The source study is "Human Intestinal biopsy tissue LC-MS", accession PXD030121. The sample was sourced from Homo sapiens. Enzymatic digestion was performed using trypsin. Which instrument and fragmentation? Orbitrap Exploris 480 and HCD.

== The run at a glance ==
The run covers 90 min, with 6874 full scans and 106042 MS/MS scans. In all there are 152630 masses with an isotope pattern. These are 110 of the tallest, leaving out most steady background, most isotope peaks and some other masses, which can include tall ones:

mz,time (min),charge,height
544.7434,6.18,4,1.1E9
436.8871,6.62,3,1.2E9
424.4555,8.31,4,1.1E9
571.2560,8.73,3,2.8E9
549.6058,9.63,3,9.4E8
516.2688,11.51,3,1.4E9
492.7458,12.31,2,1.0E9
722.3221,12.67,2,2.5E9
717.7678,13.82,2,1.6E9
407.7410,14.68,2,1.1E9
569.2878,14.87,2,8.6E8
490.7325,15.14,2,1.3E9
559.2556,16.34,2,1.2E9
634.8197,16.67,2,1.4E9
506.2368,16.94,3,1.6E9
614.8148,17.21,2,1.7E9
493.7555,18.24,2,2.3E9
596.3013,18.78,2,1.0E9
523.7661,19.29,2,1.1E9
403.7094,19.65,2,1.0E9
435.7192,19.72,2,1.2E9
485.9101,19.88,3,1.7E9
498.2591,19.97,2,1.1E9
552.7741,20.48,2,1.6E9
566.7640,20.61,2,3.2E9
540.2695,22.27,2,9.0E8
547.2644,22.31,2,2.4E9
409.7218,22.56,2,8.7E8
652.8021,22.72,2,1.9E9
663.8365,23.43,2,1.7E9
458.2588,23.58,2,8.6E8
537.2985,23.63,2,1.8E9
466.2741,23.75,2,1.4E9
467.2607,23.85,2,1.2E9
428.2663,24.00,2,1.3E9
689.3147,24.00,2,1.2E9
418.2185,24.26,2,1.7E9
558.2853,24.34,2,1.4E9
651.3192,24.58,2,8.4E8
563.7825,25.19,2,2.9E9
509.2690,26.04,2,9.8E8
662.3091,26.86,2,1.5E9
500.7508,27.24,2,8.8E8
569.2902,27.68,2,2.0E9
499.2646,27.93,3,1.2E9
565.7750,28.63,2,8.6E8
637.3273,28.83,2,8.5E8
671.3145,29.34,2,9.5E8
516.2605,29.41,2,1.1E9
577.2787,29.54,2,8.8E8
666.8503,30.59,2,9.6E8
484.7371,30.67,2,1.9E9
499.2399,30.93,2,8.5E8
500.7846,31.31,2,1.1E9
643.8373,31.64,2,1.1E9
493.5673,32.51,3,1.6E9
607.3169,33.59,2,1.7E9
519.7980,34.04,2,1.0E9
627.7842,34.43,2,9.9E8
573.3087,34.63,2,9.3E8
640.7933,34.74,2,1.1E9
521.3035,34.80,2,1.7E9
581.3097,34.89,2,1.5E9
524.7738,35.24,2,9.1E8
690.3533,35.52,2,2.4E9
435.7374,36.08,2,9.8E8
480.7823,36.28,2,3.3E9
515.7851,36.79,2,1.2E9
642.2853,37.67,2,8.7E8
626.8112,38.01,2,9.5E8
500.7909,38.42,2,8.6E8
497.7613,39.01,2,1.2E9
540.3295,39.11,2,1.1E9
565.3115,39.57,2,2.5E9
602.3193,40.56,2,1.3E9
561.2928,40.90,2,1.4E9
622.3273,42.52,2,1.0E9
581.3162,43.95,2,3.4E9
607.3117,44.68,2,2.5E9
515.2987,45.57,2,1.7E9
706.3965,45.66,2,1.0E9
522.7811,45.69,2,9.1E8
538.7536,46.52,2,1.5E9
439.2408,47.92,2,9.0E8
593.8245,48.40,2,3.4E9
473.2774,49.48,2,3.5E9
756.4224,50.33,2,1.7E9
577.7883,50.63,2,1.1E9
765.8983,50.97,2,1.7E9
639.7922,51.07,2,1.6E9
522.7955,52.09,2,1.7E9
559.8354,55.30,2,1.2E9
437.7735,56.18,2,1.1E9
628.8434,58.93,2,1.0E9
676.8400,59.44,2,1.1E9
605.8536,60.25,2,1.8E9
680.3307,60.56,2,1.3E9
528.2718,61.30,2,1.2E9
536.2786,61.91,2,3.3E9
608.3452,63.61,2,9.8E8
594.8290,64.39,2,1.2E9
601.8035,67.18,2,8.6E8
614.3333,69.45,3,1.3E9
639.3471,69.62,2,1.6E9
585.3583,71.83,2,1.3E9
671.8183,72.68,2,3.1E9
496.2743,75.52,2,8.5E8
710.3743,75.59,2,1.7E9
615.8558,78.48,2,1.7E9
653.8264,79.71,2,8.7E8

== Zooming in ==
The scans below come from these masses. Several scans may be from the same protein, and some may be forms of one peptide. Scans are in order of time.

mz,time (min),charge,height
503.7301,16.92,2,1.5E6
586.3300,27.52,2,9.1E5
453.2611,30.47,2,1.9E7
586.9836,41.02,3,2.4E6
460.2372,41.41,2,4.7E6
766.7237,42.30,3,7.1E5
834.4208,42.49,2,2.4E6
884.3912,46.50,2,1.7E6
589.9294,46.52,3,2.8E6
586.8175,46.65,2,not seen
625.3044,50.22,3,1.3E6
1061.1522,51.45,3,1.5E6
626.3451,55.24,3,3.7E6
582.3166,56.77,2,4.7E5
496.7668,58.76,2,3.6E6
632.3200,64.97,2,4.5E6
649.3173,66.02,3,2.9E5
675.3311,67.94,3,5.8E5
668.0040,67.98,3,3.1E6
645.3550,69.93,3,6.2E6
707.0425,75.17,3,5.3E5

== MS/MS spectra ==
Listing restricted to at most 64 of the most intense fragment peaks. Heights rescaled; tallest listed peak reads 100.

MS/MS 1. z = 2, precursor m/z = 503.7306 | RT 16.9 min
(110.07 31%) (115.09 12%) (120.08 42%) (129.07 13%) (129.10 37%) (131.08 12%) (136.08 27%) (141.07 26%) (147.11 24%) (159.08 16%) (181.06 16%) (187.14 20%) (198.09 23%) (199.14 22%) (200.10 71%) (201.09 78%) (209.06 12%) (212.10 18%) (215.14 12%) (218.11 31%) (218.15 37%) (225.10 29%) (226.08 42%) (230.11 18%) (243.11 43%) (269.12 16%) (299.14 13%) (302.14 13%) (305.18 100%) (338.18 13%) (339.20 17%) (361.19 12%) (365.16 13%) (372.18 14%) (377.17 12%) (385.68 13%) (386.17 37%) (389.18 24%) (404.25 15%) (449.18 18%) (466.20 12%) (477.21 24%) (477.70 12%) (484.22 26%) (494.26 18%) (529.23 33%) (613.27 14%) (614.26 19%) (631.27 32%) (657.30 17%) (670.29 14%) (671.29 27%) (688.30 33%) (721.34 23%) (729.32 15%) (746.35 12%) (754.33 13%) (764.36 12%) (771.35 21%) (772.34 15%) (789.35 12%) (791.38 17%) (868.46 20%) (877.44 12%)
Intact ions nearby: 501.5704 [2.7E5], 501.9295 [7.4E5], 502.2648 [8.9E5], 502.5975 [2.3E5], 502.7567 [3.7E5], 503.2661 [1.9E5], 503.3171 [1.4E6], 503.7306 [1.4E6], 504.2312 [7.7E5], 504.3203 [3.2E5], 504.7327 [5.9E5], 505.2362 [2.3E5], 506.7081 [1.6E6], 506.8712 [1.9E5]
Call: QNPSGFGTQA, probability 99%
Protein: UDP-glucose 4-epimerase (GALE, Q14376)
Annotated peaks:
- 218.11: y2
- 764.36: y8
- 243.11: b2
- 484.22: b5
- 631.27: b6
- 688.30: b7
- 789.35: b8
- 200.10: y2-H2O
- 201.09: y2-NH3
- 302.14: y3-NH3
- 746.35: y8-H2O
- 225.10: b2-H2O
- 226.08: b2-NH3
- 466.20: b5-H2O
- 613.27: b6-H2O
- 614.26: b6-NH3
- 670.29: b7-H2O
- 671.29: b7-NH3
- 771.35: b8-H2O
- 772.34: b8-NH3
- 389.18: internal PSGF
- 120.08: imm(F)

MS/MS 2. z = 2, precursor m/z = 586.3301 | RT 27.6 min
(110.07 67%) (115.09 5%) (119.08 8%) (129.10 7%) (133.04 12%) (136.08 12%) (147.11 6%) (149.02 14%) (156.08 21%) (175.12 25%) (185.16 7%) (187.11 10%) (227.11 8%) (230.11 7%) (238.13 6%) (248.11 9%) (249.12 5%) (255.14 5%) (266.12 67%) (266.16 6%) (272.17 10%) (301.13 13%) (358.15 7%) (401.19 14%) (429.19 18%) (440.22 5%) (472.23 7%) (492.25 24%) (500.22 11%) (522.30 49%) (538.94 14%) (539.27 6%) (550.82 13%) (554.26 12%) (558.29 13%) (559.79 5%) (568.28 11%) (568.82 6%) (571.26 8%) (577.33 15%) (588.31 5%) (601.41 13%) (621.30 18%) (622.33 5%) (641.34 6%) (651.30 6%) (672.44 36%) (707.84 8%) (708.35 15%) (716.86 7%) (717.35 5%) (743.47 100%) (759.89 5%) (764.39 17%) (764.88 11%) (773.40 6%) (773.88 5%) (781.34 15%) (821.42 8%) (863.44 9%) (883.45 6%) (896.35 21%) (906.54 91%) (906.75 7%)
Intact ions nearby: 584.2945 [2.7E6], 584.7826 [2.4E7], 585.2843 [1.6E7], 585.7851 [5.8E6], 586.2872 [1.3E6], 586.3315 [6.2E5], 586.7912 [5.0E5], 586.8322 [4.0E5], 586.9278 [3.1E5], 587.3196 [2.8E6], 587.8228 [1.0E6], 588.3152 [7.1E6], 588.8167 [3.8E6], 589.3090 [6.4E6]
Call: AGHYAASIIIR, probability 99%
Protein: Adenosine kinase (ADK, P55263)
Annotated peaks:
- 175.12: y1
- 601.41: y5
- 672.44: y6
- 743.47: y7
- 906.54: y8
- 522.30: y9^2+
- 550.82: y10^2+
- 266.12: b3
- 429.19: b4
- 500.22: b5
- 571.26: b6
- 248.11: b3-H2O
- 238.13: a3
- 401.19: a4
- 472.23: a5
- 577.33: p-H2O^2+
- 230.11: internal AAS
- 301.13: internal HY
- 358.15: internal GHY
- 110.07: imm(H)
- 136.08: imm(Y)

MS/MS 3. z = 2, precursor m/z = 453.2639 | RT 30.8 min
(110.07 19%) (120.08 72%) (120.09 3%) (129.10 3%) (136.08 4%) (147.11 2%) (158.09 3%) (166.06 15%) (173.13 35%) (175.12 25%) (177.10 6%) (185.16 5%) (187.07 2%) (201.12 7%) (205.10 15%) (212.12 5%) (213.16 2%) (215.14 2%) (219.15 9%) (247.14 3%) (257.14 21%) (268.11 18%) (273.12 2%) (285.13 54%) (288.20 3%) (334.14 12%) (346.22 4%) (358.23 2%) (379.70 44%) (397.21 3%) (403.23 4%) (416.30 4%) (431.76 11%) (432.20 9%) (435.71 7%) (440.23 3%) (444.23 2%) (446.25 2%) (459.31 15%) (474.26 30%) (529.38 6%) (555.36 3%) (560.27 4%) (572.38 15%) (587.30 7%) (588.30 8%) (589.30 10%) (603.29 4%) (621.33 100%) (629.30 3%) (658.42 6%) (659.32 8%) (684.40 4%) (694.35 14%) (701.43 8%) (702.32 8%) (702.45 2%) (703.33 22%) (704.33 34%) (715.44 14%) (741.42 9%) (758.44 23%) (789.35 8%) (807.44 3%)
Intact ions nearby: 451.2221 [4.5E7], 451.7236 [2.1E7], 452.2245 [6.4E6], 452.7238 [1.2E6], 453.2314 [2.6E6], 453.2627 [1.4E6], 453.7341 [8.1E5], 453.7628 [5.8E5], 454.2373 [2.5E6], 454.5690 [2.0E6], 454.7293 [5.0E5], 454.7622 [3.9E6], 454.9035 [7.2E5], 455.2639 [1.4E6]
Call: FGEILK(+43.01)R, probability 90%
Protein: Adenosine kinase (ADK, P55263)
Annotated peaks:
- 175.12: y1
- 346.22: y2
- 459.31: y3
- 572.38: y4
- 701.43: y5
- 758.44: y6
- 205.10: b2
- 334.14: b3
- 158.09: y1-NH3
- 555.36: y4-NH3
- 684.40: y5-NH3
- 741.42: y6-NH3
- 177.10: a2
- 120.08: imm(F)

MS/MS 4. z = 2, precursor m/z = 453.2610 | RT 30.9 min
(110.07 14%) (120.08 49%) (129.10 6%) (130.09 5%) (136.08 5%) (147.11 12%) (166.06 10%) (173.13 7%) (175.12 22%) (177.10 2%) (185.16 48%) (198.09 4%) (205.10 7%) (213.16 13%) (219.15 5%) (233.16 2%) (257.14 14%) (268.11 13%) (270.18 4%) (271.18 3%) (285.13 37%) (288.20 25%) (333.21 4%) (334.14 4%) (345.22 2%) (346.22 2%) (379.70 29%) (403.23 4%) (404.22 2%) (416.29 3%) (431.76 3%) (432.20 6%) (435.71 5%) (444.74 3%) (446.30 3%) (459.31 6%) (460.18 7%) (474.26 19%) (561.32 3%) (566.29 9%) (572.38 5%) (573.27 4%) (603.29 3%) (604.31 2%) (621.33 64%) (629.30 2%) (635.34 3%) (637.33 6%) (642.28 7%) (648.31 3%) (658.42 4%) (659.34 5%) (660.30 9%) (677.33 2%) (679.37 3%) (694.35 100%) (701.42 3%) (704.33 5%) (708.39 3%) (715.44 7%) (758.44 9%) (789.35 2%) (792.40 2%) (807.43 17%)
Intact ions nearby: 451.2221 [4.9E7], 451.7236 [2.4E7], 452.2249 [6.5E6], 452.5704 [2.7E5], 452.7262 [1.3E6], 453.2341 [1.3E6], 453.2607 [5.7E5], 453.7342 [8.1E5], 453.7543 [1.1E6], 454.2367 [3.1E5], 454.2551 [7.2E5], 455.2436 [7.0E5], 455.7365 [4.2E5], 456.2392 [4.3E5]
The same precursor as scan 3 and at about the same time. The peaks in common include that scan's b2, b3, y1, y2, y3, y4, y5 and y6.
Call: FGEILK(+43.01)R, probability 75%; or something else, probability 25%
Protein: Adenosine kinase (ADK, P55263), if the peptide is right
Annotated peaks:
- 175.12: y1
- 346.22: y2
- 459.31: y3
- 572.38: y4
- 701.42: y5
- 758.44: y6
- 205.10: b2
- 334.14: b3
- 177.10: a2
- 120.08: imm(F)

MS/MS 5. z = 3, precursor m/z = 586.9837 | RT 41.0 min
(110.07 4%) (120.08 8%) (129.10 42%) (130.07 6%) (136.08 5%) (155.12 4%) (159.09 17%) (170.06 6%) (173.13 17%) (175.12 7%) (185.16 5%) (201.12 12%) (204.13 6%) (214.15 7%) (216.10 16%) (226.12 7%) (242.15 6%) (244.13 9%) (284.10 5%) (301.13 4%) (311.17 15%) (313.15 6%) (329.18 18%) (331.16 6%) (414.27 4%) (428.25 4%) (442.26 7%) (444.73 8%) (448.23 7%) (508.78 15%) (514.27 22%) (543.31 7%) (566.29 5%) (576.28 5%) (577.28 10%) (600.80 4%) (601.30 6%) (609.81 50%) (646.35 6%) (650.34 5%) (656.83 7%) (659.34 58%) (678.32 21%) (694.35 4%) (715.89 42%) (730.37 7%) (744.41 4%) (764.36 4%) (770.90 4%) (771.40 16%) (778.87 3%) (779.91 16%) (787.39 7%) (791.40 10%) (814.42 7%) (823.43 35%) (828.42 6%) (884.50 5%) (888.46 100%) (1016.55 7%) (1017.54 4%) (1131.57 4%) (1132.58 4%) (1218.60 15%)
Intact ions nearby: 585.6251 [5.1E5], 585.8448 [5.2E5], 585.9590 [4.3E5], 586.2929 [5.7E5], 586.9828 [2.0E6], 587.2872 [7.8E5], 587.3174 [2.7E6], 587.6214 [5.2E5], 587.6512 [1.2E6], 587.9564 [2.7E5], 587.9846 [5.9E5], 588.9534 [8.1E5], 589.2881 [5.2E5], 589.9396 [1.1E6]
Call: LSQLVSDKPLTEC(+57.02)IR, probability 99%
Protein: Adenosine kinase (ADK, P55263)
Annotated peaks:
- 175.12: y1
- 448.23: y3
- 577.28: y4
- 678.32: y5
- 791.40: y6
- 888.46: y7
- 444.73: y7^2+
- 1016.55: y8
- 508.78: y8^2+
- 1131.57: y9
- 566.29: y9^2+
- 1218.60: y10
- 609.81: y10^2+
- 659.34: y11^2+
- 715.89: y12^2+
- 779.91: y13^2+
- 823.43: y14^2+
- 201.12: b2
- 329.18: b3
- 442.26: b4
- 600.80: y10-H2O^2+
- 650.34: y11-H2O^2+
- 770.90: y13-H2O^2+
- 771.40: y13-NH3^2+
- 814.42: y14-H2O^2+
- 311.17: b3-H2O
- 173.13: a2
- 414.27: a4
- 214.15: internal QL-CO
- 216.10: internal SQ
- 242.15: internal QL
- 244.13: internal DK
- 313.15: internal SDK-H2O
- 331.16: internal SDK
- 428.25: internal SQLV

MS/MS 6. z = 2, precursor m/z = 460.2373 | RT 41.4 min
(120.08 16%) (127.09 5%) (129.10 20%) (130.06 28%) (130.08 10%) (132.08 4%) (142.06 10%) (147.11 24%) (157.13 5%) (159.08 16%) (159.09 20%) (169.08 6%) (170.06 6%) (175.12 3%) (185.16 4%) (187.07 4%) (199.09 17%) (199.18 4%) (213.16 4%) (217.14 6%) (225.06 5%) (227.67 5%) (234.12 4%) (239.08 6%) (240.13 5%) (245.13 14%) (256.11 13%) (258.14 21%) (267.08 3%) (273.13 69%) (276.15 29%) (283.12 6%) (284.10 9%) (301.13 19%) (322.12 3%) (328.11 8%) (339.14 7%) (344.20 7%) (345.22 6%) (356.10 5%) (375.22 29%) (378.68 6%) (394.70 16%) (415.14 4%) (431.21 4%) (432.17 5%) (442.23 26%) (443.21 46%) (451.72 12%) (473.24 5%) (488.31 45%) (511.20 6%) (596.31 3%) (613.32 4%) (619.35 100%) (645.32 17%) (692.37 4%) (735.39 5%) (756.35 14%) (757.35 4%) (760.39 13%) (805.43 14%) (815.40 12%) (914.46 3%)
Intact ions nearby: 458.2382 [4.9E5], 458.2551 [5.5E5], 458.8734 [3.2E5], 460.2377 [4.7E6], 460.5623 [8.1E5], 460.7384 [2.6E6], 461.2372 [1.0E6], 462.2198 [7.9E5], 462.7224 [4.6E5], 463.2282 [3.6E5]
Call: NWMLVEK, probability 99%
Protein: Adenosine kinase (ADK, P55263)
Annotated peaks:
- 147.11: y1
- 276.15: y2
- 375.22: y3
- 488.31: y4
- 619.35: y5
- 805.43: y6
- 301.13: b2
- 432.17: b3
- 129.10: y1-H2O
- 130.08: y1-NH3
- 258.14: y2-H2O
- 394.70: y6-NH3^2+
- 283.12: b2-H2O
- 284.10: b2-NH3
- 415.14: b3-NH3
- 273.13: a2
- 451.72: p-NH3^2+
- 185.16: internal LV-CO
- 213.16: internal LV
- 217.14: internal ML-CO
- 245.13: internal ML
- 344.20: internal MLV
- 431.21: internal WML
- 473.24: internal MLVE
- 159.09: imm(W)

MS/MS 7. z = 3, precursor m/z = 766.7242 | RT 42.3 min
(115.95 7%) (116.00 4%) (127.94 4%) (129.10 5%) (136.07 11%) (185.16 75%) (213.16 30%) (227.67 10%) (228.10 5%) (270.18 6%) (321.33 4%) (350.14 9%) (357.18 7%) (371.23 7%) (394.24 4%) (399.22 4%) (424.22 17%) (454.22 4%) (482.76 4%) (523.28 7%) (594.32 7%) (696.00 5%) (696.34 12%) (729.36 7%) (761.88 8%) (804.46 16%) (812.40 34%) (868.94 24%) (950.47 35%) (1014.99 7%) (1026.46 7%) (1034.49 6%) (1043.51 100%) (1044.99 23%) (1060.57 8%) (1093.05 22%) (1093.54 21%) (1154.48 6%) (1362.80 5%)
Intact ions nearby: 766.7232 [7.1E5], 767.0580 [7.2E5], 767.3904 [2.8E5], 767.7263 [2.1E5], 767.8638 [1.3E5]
Call: IVGEYLTGMHHQQPIAVGGYK, probability 99%
Protein: [Pyruvate dehydrogenase [acetyl-transferring]]-phosphatase 1, mitochondrial (PDP1, Q9P0J1)
Annotated peaks:
- 424.22: y4
- 523.28: y5
- 594.32: y6
- 804.46: y8
- 1060.57: y10
- 761.88: y14^2+
- 812.40: y15^2+
- 868.94: y16^2+
- 950.47: y17^2+
- 1014.99: y18^2+
- 1043.51: y19^2+
- 213.16: b2
- 270.18: b3
- 399.22: b4
- 129.10: y1-H2O
- 1034.49: y19-H2O^2+
- 185.16: a2
- 371.23: a4
- 136.07: imm(Y)

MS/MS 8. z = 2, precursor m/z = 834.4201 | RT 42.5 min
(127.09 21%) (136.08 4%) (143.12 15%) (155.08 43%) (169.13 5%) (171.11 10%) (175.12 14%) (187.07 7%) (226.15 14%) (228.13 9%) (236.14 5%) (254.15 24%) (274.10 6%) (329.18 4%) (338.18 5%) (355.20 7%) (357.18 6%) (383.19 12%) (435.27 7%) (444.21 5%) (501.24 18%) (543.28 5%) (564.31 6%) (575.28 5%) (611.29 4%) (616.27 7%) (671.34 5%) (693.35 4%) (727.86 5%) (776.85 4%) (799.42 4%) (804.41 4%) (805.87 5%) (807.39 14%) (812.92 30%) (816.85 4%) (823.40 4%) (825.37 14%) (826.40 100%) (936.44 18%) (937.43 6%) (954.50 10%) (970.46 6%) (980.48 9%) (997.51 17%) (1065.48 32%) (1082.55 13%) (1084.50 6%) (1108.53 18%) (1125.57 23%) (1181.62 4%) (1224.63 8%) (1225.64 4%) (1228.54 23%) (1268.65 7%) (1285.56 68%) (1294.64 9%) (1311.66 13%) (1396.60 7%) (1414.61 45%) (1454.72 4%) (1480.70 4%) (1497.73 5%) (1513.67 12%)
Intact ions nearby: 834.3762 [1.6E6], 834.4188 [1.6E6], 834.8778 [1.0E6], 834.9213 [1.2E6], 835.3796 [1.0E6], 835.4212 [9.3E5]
Call: AVGESVQK(+43.01)PLDYYR, probability 90%
Protein: UDP-glucose 4-epimerase (GALE, Q14376)
Annotated peaks:
- 175.12: y1
- 338.18: y2
- 501.24: y3
- 616.27: y4
- 826.40: y6
- 997.51: y7
- 1125.57: y8
- 1224.63: y9
- 1311.66: y10
- 1497.73: y12
- 171.11: b2
- 228.13: b3
- 357.18: b4
- 444.21: b5
- 543.28: b6
- 671.34: b7
- 980.48: y7-NH3
- 1108.53: y8-NH3
- 1294.64: y10-NH3
- 1480.70: y12-NH3
- 143.12: a2
- 329.18: a4
- 274.10: internal GES
- 136.08: imm(Y)

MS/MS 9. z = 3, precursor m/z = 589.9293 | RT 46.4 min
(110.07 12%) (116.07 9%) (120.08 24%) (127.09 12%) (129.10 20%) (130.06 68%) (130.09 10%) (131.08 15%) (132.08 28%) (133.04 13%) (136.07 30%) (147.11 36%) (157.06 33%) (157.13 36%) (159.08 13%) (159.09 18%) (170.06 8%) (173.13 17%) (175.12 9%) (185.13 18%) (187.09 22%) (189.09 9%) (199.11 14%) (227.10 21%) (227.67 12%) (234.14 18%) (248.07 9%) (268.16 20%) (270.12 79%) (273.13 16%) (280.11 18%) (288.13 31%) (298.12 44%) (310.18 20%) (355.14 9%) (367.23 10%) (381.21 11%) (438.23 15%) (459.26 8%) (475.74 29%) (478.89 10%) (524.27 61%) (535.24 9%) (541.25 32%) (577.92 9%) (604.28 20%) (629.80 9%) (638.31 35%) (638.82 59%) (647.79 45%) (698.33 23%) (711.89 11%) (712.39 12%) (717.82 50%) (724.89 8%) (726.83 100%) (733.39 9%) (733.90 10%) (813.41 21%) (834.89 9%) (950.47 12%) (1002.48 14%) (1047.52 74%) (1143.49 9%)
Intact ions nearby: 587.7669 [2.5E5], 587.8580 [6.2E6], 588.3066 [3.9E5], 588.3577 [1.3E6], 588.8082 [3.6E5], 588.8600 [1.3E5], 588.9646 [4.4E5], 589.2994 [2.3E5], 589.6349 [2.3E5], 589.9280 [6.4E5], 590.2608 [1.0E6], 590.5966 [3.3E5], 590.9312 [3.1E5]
Call: EWGTSC(+57.02)PHDFLGAYK, probability 99%
Protein: Uncharacterized protein C1orf50 (C1orf50, Q9BV19)
Annotated peaks:
- 147.11: y1
- 310.18: y2
- 381.21: y3
- 438.23: y4
- 813.41: y7
- 950.47: y8
- 475.74: y8^2+
- 1047.52: y9
- 524.27: y9^2+
- 604.28: y10^2+
- 647.79: y11^2+
- 698.33: y12^2+
- 726.83: y13^2+
- 129.10: y1-H2O
- 130.09: y1-NH3
- 717.82: y13-H2O^2+
- 298.12: b2-H2O
- 355.14: b3-H2O
- 288.13: a2
- 131.08: internal GT-CO
- 159.08: internal GT
- 189.09: internal TS
- 248.07: internal SC(+57.02)
- 110.07: imm(H)
- 120.08: imm(F)
- 133.04: imm(C(cam))
- 136.07: imm(Y)
- 159.09: imm(W)

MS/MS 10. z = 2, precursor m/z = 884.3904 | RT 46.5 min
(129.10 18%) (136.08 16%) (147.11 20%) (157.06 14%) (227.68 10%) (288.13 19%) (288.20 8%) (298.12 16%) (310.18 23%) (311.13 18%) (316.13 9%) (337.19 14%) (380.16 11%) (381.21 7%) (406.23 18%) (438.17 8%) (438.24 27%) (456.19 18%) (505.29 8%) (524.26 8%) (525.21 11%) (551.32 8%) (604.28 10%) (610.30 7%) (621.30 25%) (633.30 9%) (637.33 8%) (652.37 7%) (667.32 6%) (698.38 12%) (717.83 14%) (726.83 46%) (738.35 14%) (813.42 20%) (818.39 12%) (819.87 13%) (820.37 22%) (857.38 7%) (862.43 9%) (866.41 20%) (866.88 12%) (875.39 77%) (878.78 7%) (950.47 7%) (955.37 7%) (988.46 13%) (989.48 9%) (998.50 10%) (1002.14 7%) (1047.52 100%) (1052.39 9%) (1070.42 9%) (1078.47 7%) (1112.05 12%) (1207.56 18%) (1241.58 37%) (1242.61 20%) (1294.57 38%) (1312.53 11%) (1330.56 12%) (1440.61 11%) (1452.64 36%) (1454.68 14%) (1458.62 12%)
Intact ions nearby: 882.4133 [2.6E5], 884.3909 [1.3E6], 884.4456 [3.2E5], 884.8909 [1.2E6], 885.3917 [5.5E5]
Same neutral mass as scan 9, at another charge and at about the same time. Recurring here: that scan's y3, y4, y7, y8, y9, y9^2+, y10^2+ and y13^2+.
Call: EWGTSC(+57.02)PHDFLGAYK, probability 99%
Protein: Uncharacterized protein C1orf50 (C1orf50, Q9BV19)
Annotated peaks:
- 147.11: y1
- 310.18: y2
- 381.21: y3
- 438.24: y4
- 551.32: y5
- 698.38: y6
- 813.42: y7
- 950.47: y8
- 1047.52: y9
- 524.26: y9^2+
- 1207.56: y10
- 604.28: y10^2+
- 1294.57: y11
- 1452.64: y13
- 726.83: y13^2+
- 819.87: y14^2+
- 316.13: b2
- 955.37: b8
- 1070.42: b9
- 1330.56: b11
- 1458.62: b13
- 129.10: y1-H2O
- 717.83: y13-H2O^2+
- 298.12: b2-H2O
- 456.19: b4-H2O
- 1052.39: b9-H2O
- 1312.53: b11-H2O
- 1440.61: b13-H2O
- 288.13: a2
- 875.39: p-H2O^2+
- 610.30: internal PHDFL
- 667.32: internal PHDFLG
- 136.08: imm(Y)
- 820.37: y14^2+ isotope

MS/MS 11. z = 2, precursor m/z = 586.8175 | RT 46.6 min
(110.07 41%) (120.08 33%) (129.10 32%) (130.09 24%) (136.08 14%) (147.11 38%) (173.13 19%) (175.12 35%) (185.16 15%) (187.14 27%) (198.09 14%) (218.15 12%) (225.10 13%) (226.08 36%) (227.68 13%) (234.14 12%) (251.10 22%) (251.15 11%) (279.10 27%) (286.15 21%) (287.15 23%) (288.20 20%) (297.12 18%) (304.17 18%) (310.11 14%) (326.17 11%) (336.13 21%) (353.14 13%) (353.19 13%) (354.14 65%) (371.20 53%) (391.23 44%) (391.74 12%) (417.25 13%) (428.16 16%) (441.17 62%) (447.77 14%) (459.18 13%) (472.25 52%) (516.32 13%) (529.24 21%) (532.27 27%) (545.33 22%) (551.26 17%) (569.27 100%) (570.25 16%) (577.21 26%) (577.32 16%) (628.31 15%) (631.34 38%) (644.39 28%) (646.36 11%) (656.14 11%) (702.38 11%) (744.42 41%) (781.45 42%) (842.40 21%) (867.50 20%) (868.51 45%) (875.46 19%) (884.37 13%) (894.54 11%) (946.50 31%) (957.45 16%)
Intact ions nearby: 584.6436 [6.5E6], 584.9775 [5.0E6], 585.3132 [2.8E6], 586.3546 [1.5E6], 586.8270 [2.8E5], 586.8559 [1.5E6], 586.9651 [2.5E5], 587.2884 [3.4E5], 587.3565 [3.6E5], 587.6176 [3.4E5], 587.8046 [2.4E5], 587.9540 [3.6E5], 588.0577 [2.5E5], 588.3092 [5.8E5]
Call: DYIHVVDLAK, probability 99%
Protein: UDP-glucose 4-epimerase (GALE, Q14376)
Annotated peaks:
- 147.11: y1
- 218.15: y2
- 545.33: y5
- 644.39: y6
- 781.45: y7
- 391.23: y7^2+
- 894.54: y8
- 447.77: y8^2+
- 279.10: b2
- 529.24: b4
- 628.31: b5
- 842.40: b7
- 129.10: y1-H2O
- 130.09: y1-NH3
- 251.10: a2
- 110.07: imm(H)
- 136.08: imm(Y)

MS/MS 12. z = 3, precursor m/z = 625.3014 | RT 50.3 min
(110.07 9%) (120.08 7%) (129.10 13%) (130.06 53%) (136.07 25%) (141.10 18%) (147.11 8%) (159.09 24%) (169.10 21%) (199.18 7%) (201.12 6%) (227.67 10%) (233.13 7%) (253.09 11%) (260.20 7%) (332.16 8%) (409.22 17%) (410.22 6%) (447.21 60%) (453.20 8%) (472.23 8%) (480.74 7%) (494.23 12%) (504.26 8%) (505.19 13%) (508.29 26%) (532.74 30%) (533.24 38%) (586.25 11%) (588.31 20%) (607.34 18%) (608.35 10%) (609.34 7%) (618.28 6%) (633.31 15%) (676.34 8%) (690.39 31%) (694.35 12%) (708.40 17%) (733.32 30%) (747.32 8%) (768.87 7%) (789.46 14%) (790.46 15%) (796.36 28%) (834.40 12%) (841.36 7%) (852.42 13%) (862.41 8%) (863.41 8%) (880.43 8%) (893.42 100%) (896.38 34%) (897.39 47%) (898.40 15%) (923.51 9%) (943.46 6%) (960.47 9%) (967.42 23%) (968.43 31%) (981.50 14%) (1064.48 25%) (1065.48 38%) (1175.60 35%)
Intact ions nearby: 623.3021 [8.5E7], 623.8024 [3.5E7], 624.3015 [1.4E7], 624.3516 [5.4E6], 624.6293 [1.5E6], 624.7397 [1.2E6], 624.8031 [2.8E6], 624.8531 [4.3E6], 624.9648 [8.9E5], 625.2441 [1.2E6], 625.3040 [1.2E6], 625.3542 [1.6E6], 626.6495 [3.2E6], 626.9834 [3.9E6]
Call: LQHDLSWTPYEDIEK, probability 98%
Protein: Uncharacterized protein C1orf50 (C1orf50, Q9BV19)
Annotated peaks:
- 147.11: y1
- 504.26: y4
- 633.31: y5
- 796.36: y6
- 893.42: y7
- 447.21: y7^2+
- 494.23: b4
- 694.35: b6
- 880.43: b7
- 129.10: y1-H2O
- 676.34: b6-H2O
- 862.41: b7-H2O
- 453.20: internal HDLS
- 505.19: internal PYED
- 618.28: internal PYEDI
- 747.32: internal PYEDIE
- 110.07: imm(H)
- 136.07: imm(Y)
- 159.09: imm(W)
- 863.41: b7-H2O isotope

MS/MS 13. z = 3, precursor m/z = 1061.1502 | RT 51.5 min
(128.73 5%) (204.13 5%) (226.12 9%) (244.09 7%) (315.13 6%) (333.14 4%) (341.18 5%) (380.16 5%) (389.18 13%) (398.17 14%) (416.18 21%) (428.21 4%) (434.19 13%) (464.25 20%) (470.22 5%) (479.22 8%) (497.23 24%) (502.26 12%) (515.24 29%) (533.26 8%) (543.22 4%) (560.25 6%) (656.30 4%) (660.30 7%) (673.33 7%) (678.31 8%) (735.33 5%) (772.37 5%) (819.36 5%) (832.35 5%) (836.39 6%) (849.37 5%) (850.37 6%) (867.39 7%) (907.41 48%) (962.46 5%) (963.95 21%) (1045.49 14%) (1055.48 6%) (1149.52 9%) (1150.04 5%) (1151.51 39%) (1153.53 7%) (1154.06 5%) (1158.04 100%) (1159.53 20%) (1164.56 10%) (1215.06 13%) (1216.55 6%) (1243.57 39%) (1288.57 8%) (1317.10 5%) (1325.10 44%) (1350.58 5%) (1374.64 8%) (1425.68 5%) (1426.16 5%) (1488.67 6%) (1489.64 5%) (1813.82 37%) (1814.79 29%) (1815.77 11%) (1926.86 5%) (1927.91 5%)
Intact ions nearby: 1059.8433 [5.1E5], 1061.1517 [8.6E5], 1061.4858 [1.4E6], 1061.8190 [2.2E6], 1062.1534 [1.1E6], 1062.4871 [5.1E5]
Call: SSSATVYGNPQYLPLDEAHPTGGC(+57.02)TNPYGK, probability 90%
Protein: UDP-glucose 4-epimerase (GALE, Q14376)
Annotated peaks:
- 204.13: y2
- 464.25: y4
- 1151.51: y11
- 1288.57: y12
- 1488.67: y14
- 1813.82: y17
- 907.41: y17^2+
- 963.95: y18^2+
- 1045.49: y19^2+
- 1158.04: y21^2+
- 1215.06: y22^2+
- 1243.57: y23^2+
- 1325.10: y24^2+
- 1374.64: y25^2+
- 333.14: b4
- 434.19: b5
- 533.26: b6
- 867.39: b9
- 1149.52: y21-NH3^2+
- 244.09: b3-H2O
- 315.13: b4-H2O
- 416.18: b5-H2O
- 515.24: b6-H2O
- 678.31: b7-H2O
- 735.33: b8-H2O
- 849.37: b9-H2O
- 850.37: b9-NH3
- 1055.48: p-NH3^3+
- 226.12: internal PQ
- 389.18: internal PQY
- 502.26: internal PQYL

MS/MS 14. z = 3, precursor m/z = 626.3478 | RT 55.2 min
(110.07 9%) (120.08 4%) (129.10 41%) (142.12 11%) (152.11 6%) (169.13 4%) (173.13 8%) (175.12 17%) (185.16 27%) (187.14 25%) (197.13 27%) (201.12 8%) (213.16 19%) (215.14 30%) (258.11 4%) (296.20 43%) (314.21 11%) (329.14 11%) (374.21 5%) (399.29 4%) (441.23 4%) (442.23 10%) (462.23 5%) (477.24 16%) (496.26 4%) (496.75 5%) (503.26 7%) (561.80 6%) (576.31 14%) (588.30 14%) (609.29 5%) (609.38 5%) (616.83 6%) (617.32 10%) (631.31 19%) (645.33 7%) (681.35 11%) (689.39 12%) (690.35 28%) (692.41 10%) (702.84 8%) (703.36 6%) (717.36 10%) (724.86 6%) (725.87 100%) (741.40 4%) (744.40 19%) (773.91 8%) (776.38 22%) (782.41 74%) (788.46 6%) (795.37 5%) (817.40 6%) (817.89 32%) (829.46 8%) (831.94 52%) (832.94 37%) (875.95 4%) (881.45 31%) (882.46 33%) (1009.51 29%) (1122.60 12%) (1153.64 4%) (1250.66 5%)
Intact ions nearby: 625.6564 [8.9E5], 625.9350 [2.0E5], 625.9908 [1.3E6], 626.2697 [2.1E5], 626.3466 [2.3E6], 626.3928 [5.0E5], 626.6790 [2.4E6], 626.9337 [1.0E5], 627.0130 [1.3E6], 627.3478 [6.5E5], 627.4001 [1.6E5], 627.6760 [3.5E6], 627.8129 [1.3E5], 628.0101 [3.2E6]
Call: LTVIAEQIQHLQEQAR, probability 90%
Protein: Uncharacterized protein C1orf50 (C1orf50, Q9BV19)
Annotated peaks:
- 175.12: y1
- 374.21: y3
- 503.26: y4
- 631.31: y5
- 744.40: y6
- 881.45: y7
- 441.23: y7^2+
- 1009.51: y8
- 1122.60: y9
- 561.80: y9^2+
- 1250.66: y10
- 690.35: y11^2+
- 725.87: y12^2+
- 782.41: y13^2+
- 831.94: y14^2+
- 215.14: b2
- 314.21: b3
- 496.75: y8-NH3^2+
- 616.83: y10-H2O^2+
- 617.32: y10-NH3^2+
- 681.35: y11-H2O^2+
- 717.36: y12-NH3^2+
- 773.91: y13-NH3^2+
- 197.13: b2-H2O
- 296.20: b3-H2O
- 187.14: a2
- 173.13: internal TV-CO
- 185.16: internal VI-CO
- 201.12: internal TV
- 213.16: internal VI
- 258.11: internal EQ
- 329.14: internal AEQ
- 442.23: internal IAEQ
- 110.07: imm(H)
- 882.46: y7 isotope

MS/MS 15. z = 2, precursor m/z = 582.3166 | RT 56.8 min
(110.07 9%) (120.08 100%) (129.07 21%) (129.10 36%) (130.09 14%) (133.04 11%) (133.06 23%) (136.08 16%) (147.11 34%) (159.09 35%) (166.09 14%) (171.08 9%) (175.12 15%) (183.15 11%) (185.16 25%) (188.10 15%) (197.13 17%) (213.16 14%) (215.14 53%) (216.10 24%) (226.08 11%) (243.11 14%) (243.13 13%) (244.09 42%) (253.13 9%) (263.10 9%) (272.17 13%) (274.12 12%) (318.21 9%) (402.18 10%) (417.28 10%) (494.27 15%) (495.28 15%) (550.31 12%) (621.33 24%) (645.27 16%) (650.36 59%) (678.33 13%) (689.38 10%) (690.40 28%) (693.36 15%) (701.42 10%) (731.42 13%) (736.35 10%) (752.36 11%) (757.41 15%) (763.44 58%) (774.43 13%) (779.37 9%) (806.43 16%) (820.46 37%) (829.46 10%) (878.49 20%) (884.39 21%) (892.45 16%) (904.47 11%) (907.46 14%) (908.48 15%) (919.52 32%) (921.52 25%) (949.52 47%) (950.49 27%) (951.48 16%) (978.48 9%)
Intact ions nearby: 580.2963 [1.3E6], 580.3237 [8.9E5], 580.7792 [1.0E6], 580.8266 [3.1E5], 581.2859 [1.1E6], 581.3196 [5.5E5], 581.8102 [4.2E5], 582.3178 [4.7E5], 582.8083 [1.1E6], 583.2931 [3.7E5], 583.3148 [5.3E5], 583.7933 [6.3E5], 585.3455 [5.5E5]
Call: ELFDELVK(+43.01)K, probability 75%; or something else, probability 25%
Protein: Adenosine kinase (ADK, P55263), if the peptide is right
Annotated peaks:
- 147.11: y1
- 318.21: y2
- 417.28: y3
- 774.43: y6
- 921.52: y7
- 243.13: b2
- 129.10: y1-H2O
- 130.09: y1-NH3
- 757.41: y6-NH3
- 904.47: y7-NH3
- 215.14: a2
- 120.08: imm(F)

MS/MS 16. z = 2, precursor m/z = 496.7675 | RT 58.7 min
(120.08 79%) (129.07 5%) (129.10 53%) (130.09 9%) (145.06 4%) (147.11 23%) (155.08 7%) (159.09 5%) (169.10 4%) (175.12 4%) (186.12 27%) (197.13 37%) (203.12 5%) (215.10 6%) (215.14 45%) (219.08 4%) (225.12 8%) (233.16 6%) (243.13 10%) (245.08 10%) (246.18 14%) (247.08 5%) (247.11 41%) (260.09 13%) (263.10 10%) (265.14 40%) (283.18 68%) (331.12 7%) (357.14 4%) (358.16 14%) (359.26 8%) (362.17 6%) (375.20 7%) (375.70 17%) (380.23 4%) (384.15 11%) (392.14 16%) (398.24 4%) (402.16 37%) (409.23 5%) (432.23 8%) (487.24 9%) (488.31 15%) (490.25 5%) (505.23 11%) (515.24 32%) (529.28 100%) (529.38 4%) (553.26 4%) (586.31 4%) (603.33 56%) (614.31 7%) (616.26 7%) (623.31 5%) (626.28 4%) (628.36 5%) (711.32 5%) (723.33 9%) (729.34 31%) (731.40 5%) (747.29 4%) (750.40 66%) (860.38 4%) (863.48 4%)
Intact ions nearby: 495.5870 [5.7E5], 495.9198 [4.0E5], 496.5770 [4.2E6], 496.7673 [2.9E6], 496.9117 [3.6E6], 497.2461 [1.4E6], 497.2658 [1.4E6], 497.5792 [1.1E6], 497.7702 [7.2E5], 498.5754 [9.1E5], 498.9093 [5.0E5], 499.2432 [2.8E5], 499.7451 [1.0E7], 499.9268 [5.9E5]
Call: ELFDELVK, probability 99%
Protein: Adenosine kinase (ADK, P55263)
Annotated peaks:
- 147.11: y1
- 246.18: y2
- 359.26: y3
- 488.31: y4
- 603.33: y5
- 750.40: y6
- 375.70: y6^2+
- 863.48: y7
- 243.13: b2
- 505.23: b4
- 129.10: y1-H2O
- 130.09: y1-NH3
- 586.31: y5-NH3
- 225.12: b2-H2O
- 616.26: b5-H2O
- 729.34: b6-H2O
- 215.14: a2
- 358.16: internal DEL
- 392.14: internal FDE
- 120.08: imm(F)

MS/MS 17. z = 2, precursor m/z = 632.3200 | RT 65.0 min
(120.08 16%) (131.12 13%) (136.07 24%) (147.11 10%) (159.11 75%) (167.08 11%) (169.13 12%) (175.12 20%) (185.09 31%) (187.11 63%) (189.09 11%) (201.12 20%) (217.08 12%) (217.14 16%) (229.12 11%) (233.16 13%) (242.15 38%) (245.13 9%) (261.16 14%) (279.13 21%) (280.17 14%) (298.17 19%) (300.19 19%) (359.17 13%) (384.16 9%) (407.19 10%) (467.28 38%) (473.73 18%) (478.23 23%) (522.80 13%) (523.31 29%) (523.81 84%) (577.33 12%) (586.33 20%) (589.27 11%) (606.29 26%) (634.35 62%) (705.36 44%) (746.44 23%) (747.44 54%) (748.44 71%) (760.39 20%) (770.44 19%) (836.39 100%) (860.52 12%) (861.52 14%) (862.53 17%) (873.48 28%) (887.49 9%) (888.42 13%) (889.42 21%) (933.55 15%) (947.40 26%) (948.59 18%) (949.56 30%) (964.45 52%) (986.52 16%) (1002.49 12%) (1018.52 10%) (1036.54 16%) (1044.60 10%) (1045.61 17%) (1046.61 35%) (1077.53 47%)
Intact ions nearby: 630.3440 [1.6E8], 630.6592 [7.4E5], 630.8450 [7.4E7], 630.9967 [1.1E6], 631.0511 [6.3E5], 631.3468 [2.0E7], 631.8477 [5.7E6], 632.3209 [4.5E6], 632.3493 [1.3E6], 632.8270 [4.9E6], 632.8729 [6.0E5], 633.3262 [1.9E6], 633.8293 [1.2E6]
Call: SVLQMVQAMEK, probability 99%
Protein: UDP-glucose 4-epimerase (GALE, Q14376)
Annotated peaks:
- 147.11: y1
- 407.19: y3
- 478.23: y4
- 606.29: y5
- 705.36: y6
- 836.39: y7
- 964.45: y8
- 1077.53: y9
- 187.11: b2
- 300.19: b3
- 589.27: y5-NH3
- 473.73: y8-H2O^2+
- 159.11: a2
- 359.17: internal QMV

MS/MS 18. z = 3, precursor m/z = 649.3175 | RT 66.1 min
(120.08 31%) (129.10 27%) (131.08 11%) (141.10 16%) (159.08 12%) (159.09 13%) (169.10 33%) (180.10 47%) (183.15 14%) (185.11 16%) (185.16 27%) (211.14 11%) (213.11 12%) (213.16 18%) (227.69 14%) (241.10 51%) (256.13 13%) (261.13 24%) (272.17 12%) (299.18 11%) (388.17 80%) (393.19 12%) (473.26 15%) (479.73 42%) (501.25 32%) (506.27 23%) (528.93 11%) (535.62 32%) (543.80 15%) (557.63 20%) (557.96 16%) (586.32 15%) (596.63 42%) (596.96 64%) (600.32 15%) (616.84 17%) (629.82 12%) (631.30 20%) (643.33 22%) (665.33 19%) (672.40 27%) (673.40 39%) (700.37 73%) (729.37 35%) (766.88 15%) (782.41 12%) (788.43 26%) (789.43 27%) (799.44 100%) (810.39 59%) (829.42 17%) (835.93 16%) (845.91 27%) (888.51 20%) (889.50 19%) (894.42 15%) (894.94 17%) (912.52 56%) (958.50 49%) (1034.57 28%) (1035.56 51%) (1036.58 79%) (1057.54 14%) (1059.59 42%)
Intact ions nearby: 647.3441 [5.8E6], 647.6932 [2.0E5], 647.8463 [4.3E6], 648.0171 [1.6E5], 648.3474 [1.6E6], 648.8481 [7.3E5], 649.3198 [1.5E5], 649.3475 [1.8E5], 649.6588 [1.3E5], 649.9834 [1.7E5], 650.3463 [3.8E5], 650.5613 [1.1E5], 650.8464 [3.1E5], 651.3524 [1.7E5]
Call: ASPASSTSSLDLWHLSMR, probability 90%
Protein: Protein Shroom1 (SHROOM1, Q2M3G4)
Annotated peaks:
- 393.19: y3
- 506.27: y4
- 643.33: y5
- 829.42: y6
- 1057.54: y8
- 766.88: y13^2+
- 810.39: y14^2+
- 845.91: y15^2+
- 894.42: y16^2+
- 596.63: y16^3+
- 159.08: b2
- 256.13: b3
- 131.08: a2
- 159.09: imm(W)
- 596.96: y16^3+ isotope

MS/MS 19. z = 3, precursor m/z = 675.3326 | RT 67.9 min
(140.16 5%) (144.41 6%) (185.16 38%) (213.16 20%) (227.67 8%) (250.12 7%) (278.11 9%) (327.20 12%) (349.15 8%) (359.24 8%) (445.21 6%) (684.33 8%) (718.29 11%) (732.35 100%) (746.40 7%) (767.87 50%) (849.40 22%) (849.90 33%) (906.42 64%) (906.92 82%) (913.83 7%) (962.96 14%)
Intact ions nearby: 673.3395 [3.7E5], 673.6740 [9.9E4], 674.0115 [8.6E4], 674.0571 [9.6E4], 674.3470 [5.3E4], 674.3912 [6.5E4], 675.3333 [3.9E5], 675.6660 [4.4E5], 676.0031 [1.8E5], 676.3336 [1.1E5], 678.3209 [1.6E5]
Call: VLNYAPGPLDTDMQQLAR plus a sodium ion in place of a proton (+21.982 Da), site not determined, probability 40%; or something else, probability 60%
Protein: Sepiapterin reductase (SPR, P35270), if the peptide is right
Annotated peaks:
- 359.24: y3
- 746.40: y6
- 732.35: y13^2+
- 767.87: y14^2+
- 849.40: y15^2+
- 906.42: y16^2+
- 962.96: y17^2+
- 213.16: b2
- 327.20: b3
- 185.16: a2
- 250.12: internal NY-CO
- 278.11: internal NY
- 349.15: internal NYA
- 849.90: y15^2+ isotope
- 906.92: y16^2+ isotope

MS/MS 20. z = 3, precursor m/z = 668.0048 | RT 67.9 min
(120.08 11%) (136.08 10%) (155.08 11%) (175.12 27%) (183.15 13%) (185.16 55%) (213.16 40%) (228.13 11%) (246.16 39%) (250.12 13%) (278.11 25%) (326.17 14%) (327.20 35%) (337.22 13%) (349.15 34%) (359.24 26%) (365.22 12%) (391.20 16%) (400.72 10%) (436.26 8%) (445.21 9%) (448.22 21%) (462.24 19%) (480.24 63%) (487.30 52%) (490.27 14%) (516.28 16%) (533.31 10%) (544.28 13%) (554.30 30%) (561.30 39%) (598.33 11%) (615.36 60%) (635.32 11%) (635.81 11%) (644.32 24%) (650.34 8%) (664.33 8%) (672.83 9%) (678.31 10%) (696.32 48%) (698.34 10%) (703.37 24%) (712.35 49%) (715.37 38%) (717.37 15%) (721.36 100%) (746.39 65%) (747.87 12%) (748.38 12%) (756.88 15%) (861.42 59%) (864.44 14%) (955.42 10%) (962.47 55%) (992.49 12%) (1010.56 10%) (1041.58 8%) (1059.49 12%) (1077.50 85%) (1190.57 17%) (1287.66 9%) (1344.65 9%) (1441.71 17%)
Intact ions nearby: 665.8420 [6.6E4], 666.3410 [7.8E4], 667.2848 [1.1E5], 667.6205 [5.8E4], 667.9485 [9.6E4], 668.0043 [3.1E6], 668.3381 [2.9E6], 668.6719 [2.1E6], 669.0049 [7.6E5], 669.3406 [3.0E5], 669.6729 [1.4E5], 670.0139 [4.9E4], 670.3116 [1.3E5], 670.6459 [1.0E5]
Call: VLNYAPGPLDTDMQQLAR, probability 99%
Protein: Sepiapterin reductase (SPR, P35270)
Annotated peaks:
- 175.12: y1
- 246.16: y2
- 359.24: y3
- 487.30: y4
- 615.36: y5
- 746.39: y6
- 861.42: y7
- 962.47: y8
- 1077.50: y9
- 1190.57: y10
- 644.32: y11^2+
- 1344.65: y12
- 672.83: y12^2+
- 1441.71: y13
- 721.36: y13^2+
- 756.88: y14^2+
- 213.16: b2
- 327.20: b3
- 490.27: b4
- 561.30: b5
- 715.37: b7
- 598.33: y5-NH3
- 1059.49: y9-H2O
- 635.32: y11-H2O^2+
- 712.35: y13-H2O^2+
- 747.87: y14-H2O^2+
- 544.28: b5-NH3
- 698.34: b7-NH3
- 185.16: a2
- 533.31: a5
- 155.08: internal PG
- 228.13: internal LN
- 250.12: internal NY-CO
- 278.11: internal NY
- 326.17: internal PLD
- 349.15: internal NYA
- 365.22: internal PGPL
- 391.20: internal LNY
- 480.24: internal PGPLD
- 136.08: imm(Y)
- 635.81: y11-H2O^2+ isotope
Further peaks fit a co-eluting peptide: SPVPPGPAPPLQFYPQGPR, 3+, precursor 668.02. Ions: y5 554.30, b8 703.37, y6 717.37, y7 864.44, y8 992.49, b11 1010.56

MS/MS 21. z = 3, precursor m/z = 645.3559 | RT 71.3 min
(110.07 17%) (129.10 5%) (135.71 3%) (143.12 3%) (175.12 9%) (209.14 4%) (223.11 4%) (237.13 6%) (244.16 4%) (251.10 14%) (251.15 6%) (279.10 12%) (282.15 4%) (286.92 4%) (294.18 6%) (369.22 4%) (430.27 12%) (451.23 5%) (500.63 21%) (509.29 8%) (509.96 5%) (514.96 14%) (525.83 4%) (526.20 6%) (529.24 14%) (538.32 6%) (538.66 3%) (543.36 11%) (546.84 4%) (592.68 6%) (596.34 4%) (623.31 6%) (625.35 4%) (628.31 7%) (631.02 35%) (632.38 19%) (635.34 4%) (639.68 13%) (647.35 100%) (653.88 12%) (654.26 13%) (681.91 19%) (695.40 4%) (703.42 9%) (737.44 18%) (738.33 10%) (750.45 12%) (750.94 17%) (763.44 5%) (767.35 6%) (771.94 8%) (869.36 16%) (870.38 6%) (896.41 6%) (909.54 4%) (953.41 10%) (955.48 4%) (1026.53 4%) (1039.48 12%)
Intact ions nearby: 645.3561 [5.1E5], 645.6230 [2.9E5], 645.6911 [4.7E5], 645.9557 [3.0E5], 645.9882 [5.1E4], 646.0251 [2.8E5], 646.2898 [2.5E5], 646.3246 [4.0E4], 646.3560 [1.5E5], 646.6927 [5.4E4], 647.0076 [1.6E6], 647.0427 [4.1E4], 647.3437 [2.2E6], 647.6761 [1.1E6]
Relative to scan 11, this peptide measures about 761.43 Da heavier. Shared peaks include scan 11's b2, b4 and b5. Shifted by that mass, divided by the ion's charge: scan 11's y7^2+ to 771.94 (y14^2+ here).
Call: DYIHVVDLAK(+43.01)GHIAALR, probability 90%
Protein: UDP-glucose 4-epimerase (GALE, Q14376)
Annotated peaks:
- 175.12: y1
- 430.27: y4
- 543.36: y5
- 737.44: y7
- 369.22: y7^2+
- 546.84: y10^2+
- 653.88: y12^2+
- 703.42: y13^2+
- 771.94: y14^2+
- 514.96: y14^3+
- 279.10: b2
- 529.24: b4
- 628.31: b5
- 955.48: b8
- 1026.53: b9
- 538.32: y10-NH3^2+
- 763.44: y14-NH3^2+
- 251.10: a2
- 639.68: p-NH3^3+
- 110.07: imm(H)

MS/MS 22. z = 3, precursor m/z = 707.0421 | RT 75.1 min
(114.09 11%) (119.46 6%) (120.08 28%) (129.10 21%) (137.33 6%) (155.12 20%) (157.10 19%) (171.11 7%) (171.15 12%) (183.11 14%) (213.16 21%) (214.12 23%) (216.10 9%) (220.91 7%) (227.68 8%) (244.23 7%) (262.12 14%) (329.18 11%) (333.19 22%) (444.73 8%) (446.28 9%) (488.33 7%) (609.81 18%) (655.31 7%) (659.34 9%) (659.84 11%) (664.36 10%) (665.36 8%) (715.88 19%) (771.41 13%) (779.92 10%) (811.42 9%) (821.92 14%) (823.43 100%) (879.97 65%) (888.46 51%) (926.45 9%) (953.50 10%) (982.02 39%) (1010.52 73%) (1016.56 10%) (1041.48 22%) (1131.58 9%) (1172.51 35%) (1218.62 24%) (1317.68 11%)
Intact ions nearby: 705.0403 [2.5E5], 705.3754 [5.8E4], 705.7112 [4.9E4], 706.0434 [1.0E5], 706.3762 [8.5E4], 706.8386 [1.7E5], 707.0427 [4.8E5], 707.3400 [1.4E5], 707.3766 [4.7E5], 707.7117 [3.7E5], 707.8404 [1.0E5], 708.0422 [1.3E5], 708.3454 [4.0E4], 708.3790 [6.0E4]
Against scan 5, this peptide measures about 360.18 Da heavier. Recurring here: scan 5's y8, y9, y10, y10^2+, y11^2+, y12^2+, y13^2+ and y14^2+.
Call: VGGFLSQLVSDKPLTEC(+57.02)IR, probability 99%
Protein: Adenosine kinase (ADK, P55263)
Annotated peaks:
- 888.46: y7
- 444.73: y7^2+
- 1016.56: y8
- 1131.58: y9
- 1218.62: y10
- 609.81: y10^2+
- 1317.68: y11
- 659.34: y11^2+
- 715.88: y12^2+
- 779.92: y13^2+
- 823.43: y14^2+
- 879.97: y15^2+
- 953.50: y16^2+
- 982.02: y17^2+
- 1010.52: y18^2+
- 157.10: b2
- 214.12: b3
- 771.41: y13-NH3^2+
- 129.10: a2
- 213.16: internal LV
- 216.10: internal SQ
- 262.12: internal GGF
- 329.18: internal LSQ
- 120.08: imm(F)
- 659.84: y11^2+ isotope

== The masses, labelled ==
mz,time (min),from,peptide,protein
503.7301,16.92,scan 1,QNPSGFGTQA,GALE
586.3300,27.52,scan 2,AGHYAASIIIR,ADK
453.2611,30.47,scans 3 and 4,FGEILK(+43.01)R,ADK
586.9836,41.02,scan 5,LSQLVSDKPLTEC(+57.02)IR,ADK
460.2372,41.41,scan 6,NWMLVEK,ADK
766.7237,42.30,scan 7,IVGEYLTGMHHQQPIAVGGYK,PDP1
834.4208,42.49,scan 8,AVGESVQK(+43.01)PLDYYR,GALE
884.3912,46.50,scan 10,EWGTSC(+57.02)PHDFLGAYK,C1orf50
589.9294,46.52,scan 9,EWGTSC(+57.02)PHDFLGAYK,C1orf50
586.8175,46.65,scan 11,DYIHVVDLAK,GALE
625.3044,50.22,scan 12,LQHDLSWTPYEDIEK,C1orf50
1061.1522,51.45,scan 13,SSSATVYGNPQYLPLDEAHPTGGC(+57.02)TNPYGK,GALE
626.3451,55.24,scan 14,LTVIAEQIQHLQEQAR,C1orf50
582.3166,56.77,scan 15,ELFDELVK(+43.01)K (uncertain),"ADK, if the peptide is right"
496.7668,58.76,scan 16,ELFDELVK,ADK
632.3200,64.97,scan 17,SVLQMVQAMEK,GALE
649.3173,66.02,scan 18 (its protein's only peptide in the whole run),ASPASSTSSLDLWHLSMR,SHROOM1 (rests on one peptide)
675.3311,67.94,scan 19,"VLNYAPGPLDTDMQQLAR, carrying a sodium ion in place of a proton (+21.982 Da) at an undetermined site (only a guess)","SPR, if the peptide is right"
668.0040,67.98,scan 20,VLNYAPGPLDTDMQQLAR,SPR
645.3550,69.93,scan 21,DYIHVVDLAK(+43.01)GHIAALR,GALE
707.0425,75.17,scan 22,VGGFLSQLVSDKPLTEC(+57.02)IR,ADK

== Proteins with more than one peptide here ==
- Scans 1, 8, 11, 13, 17 and 21: 6 peptides of UDP-glucose 4-epimerase (GALE, Q14376). These scans cover residues 93-106, 130-159, 240-256, 276-286 and 339-348 of its 348 residues.
- Scans 2, 3, 5, 6, 16 and 22: 6 peptides of Adenosine kinase (ADK, P55263). These scans cover residues 64-71, 112-118, 172-178 and 320-349 of its 362 residues. Scans 4 and 15 may belong here too.
- Scans 9, 10, 12 and 14: 3 peptides of Uncharacterized protein C1orf50 (C1orf50, Q9BV19). These scans cover residues 78-93 and 139-168 of its 199 residues.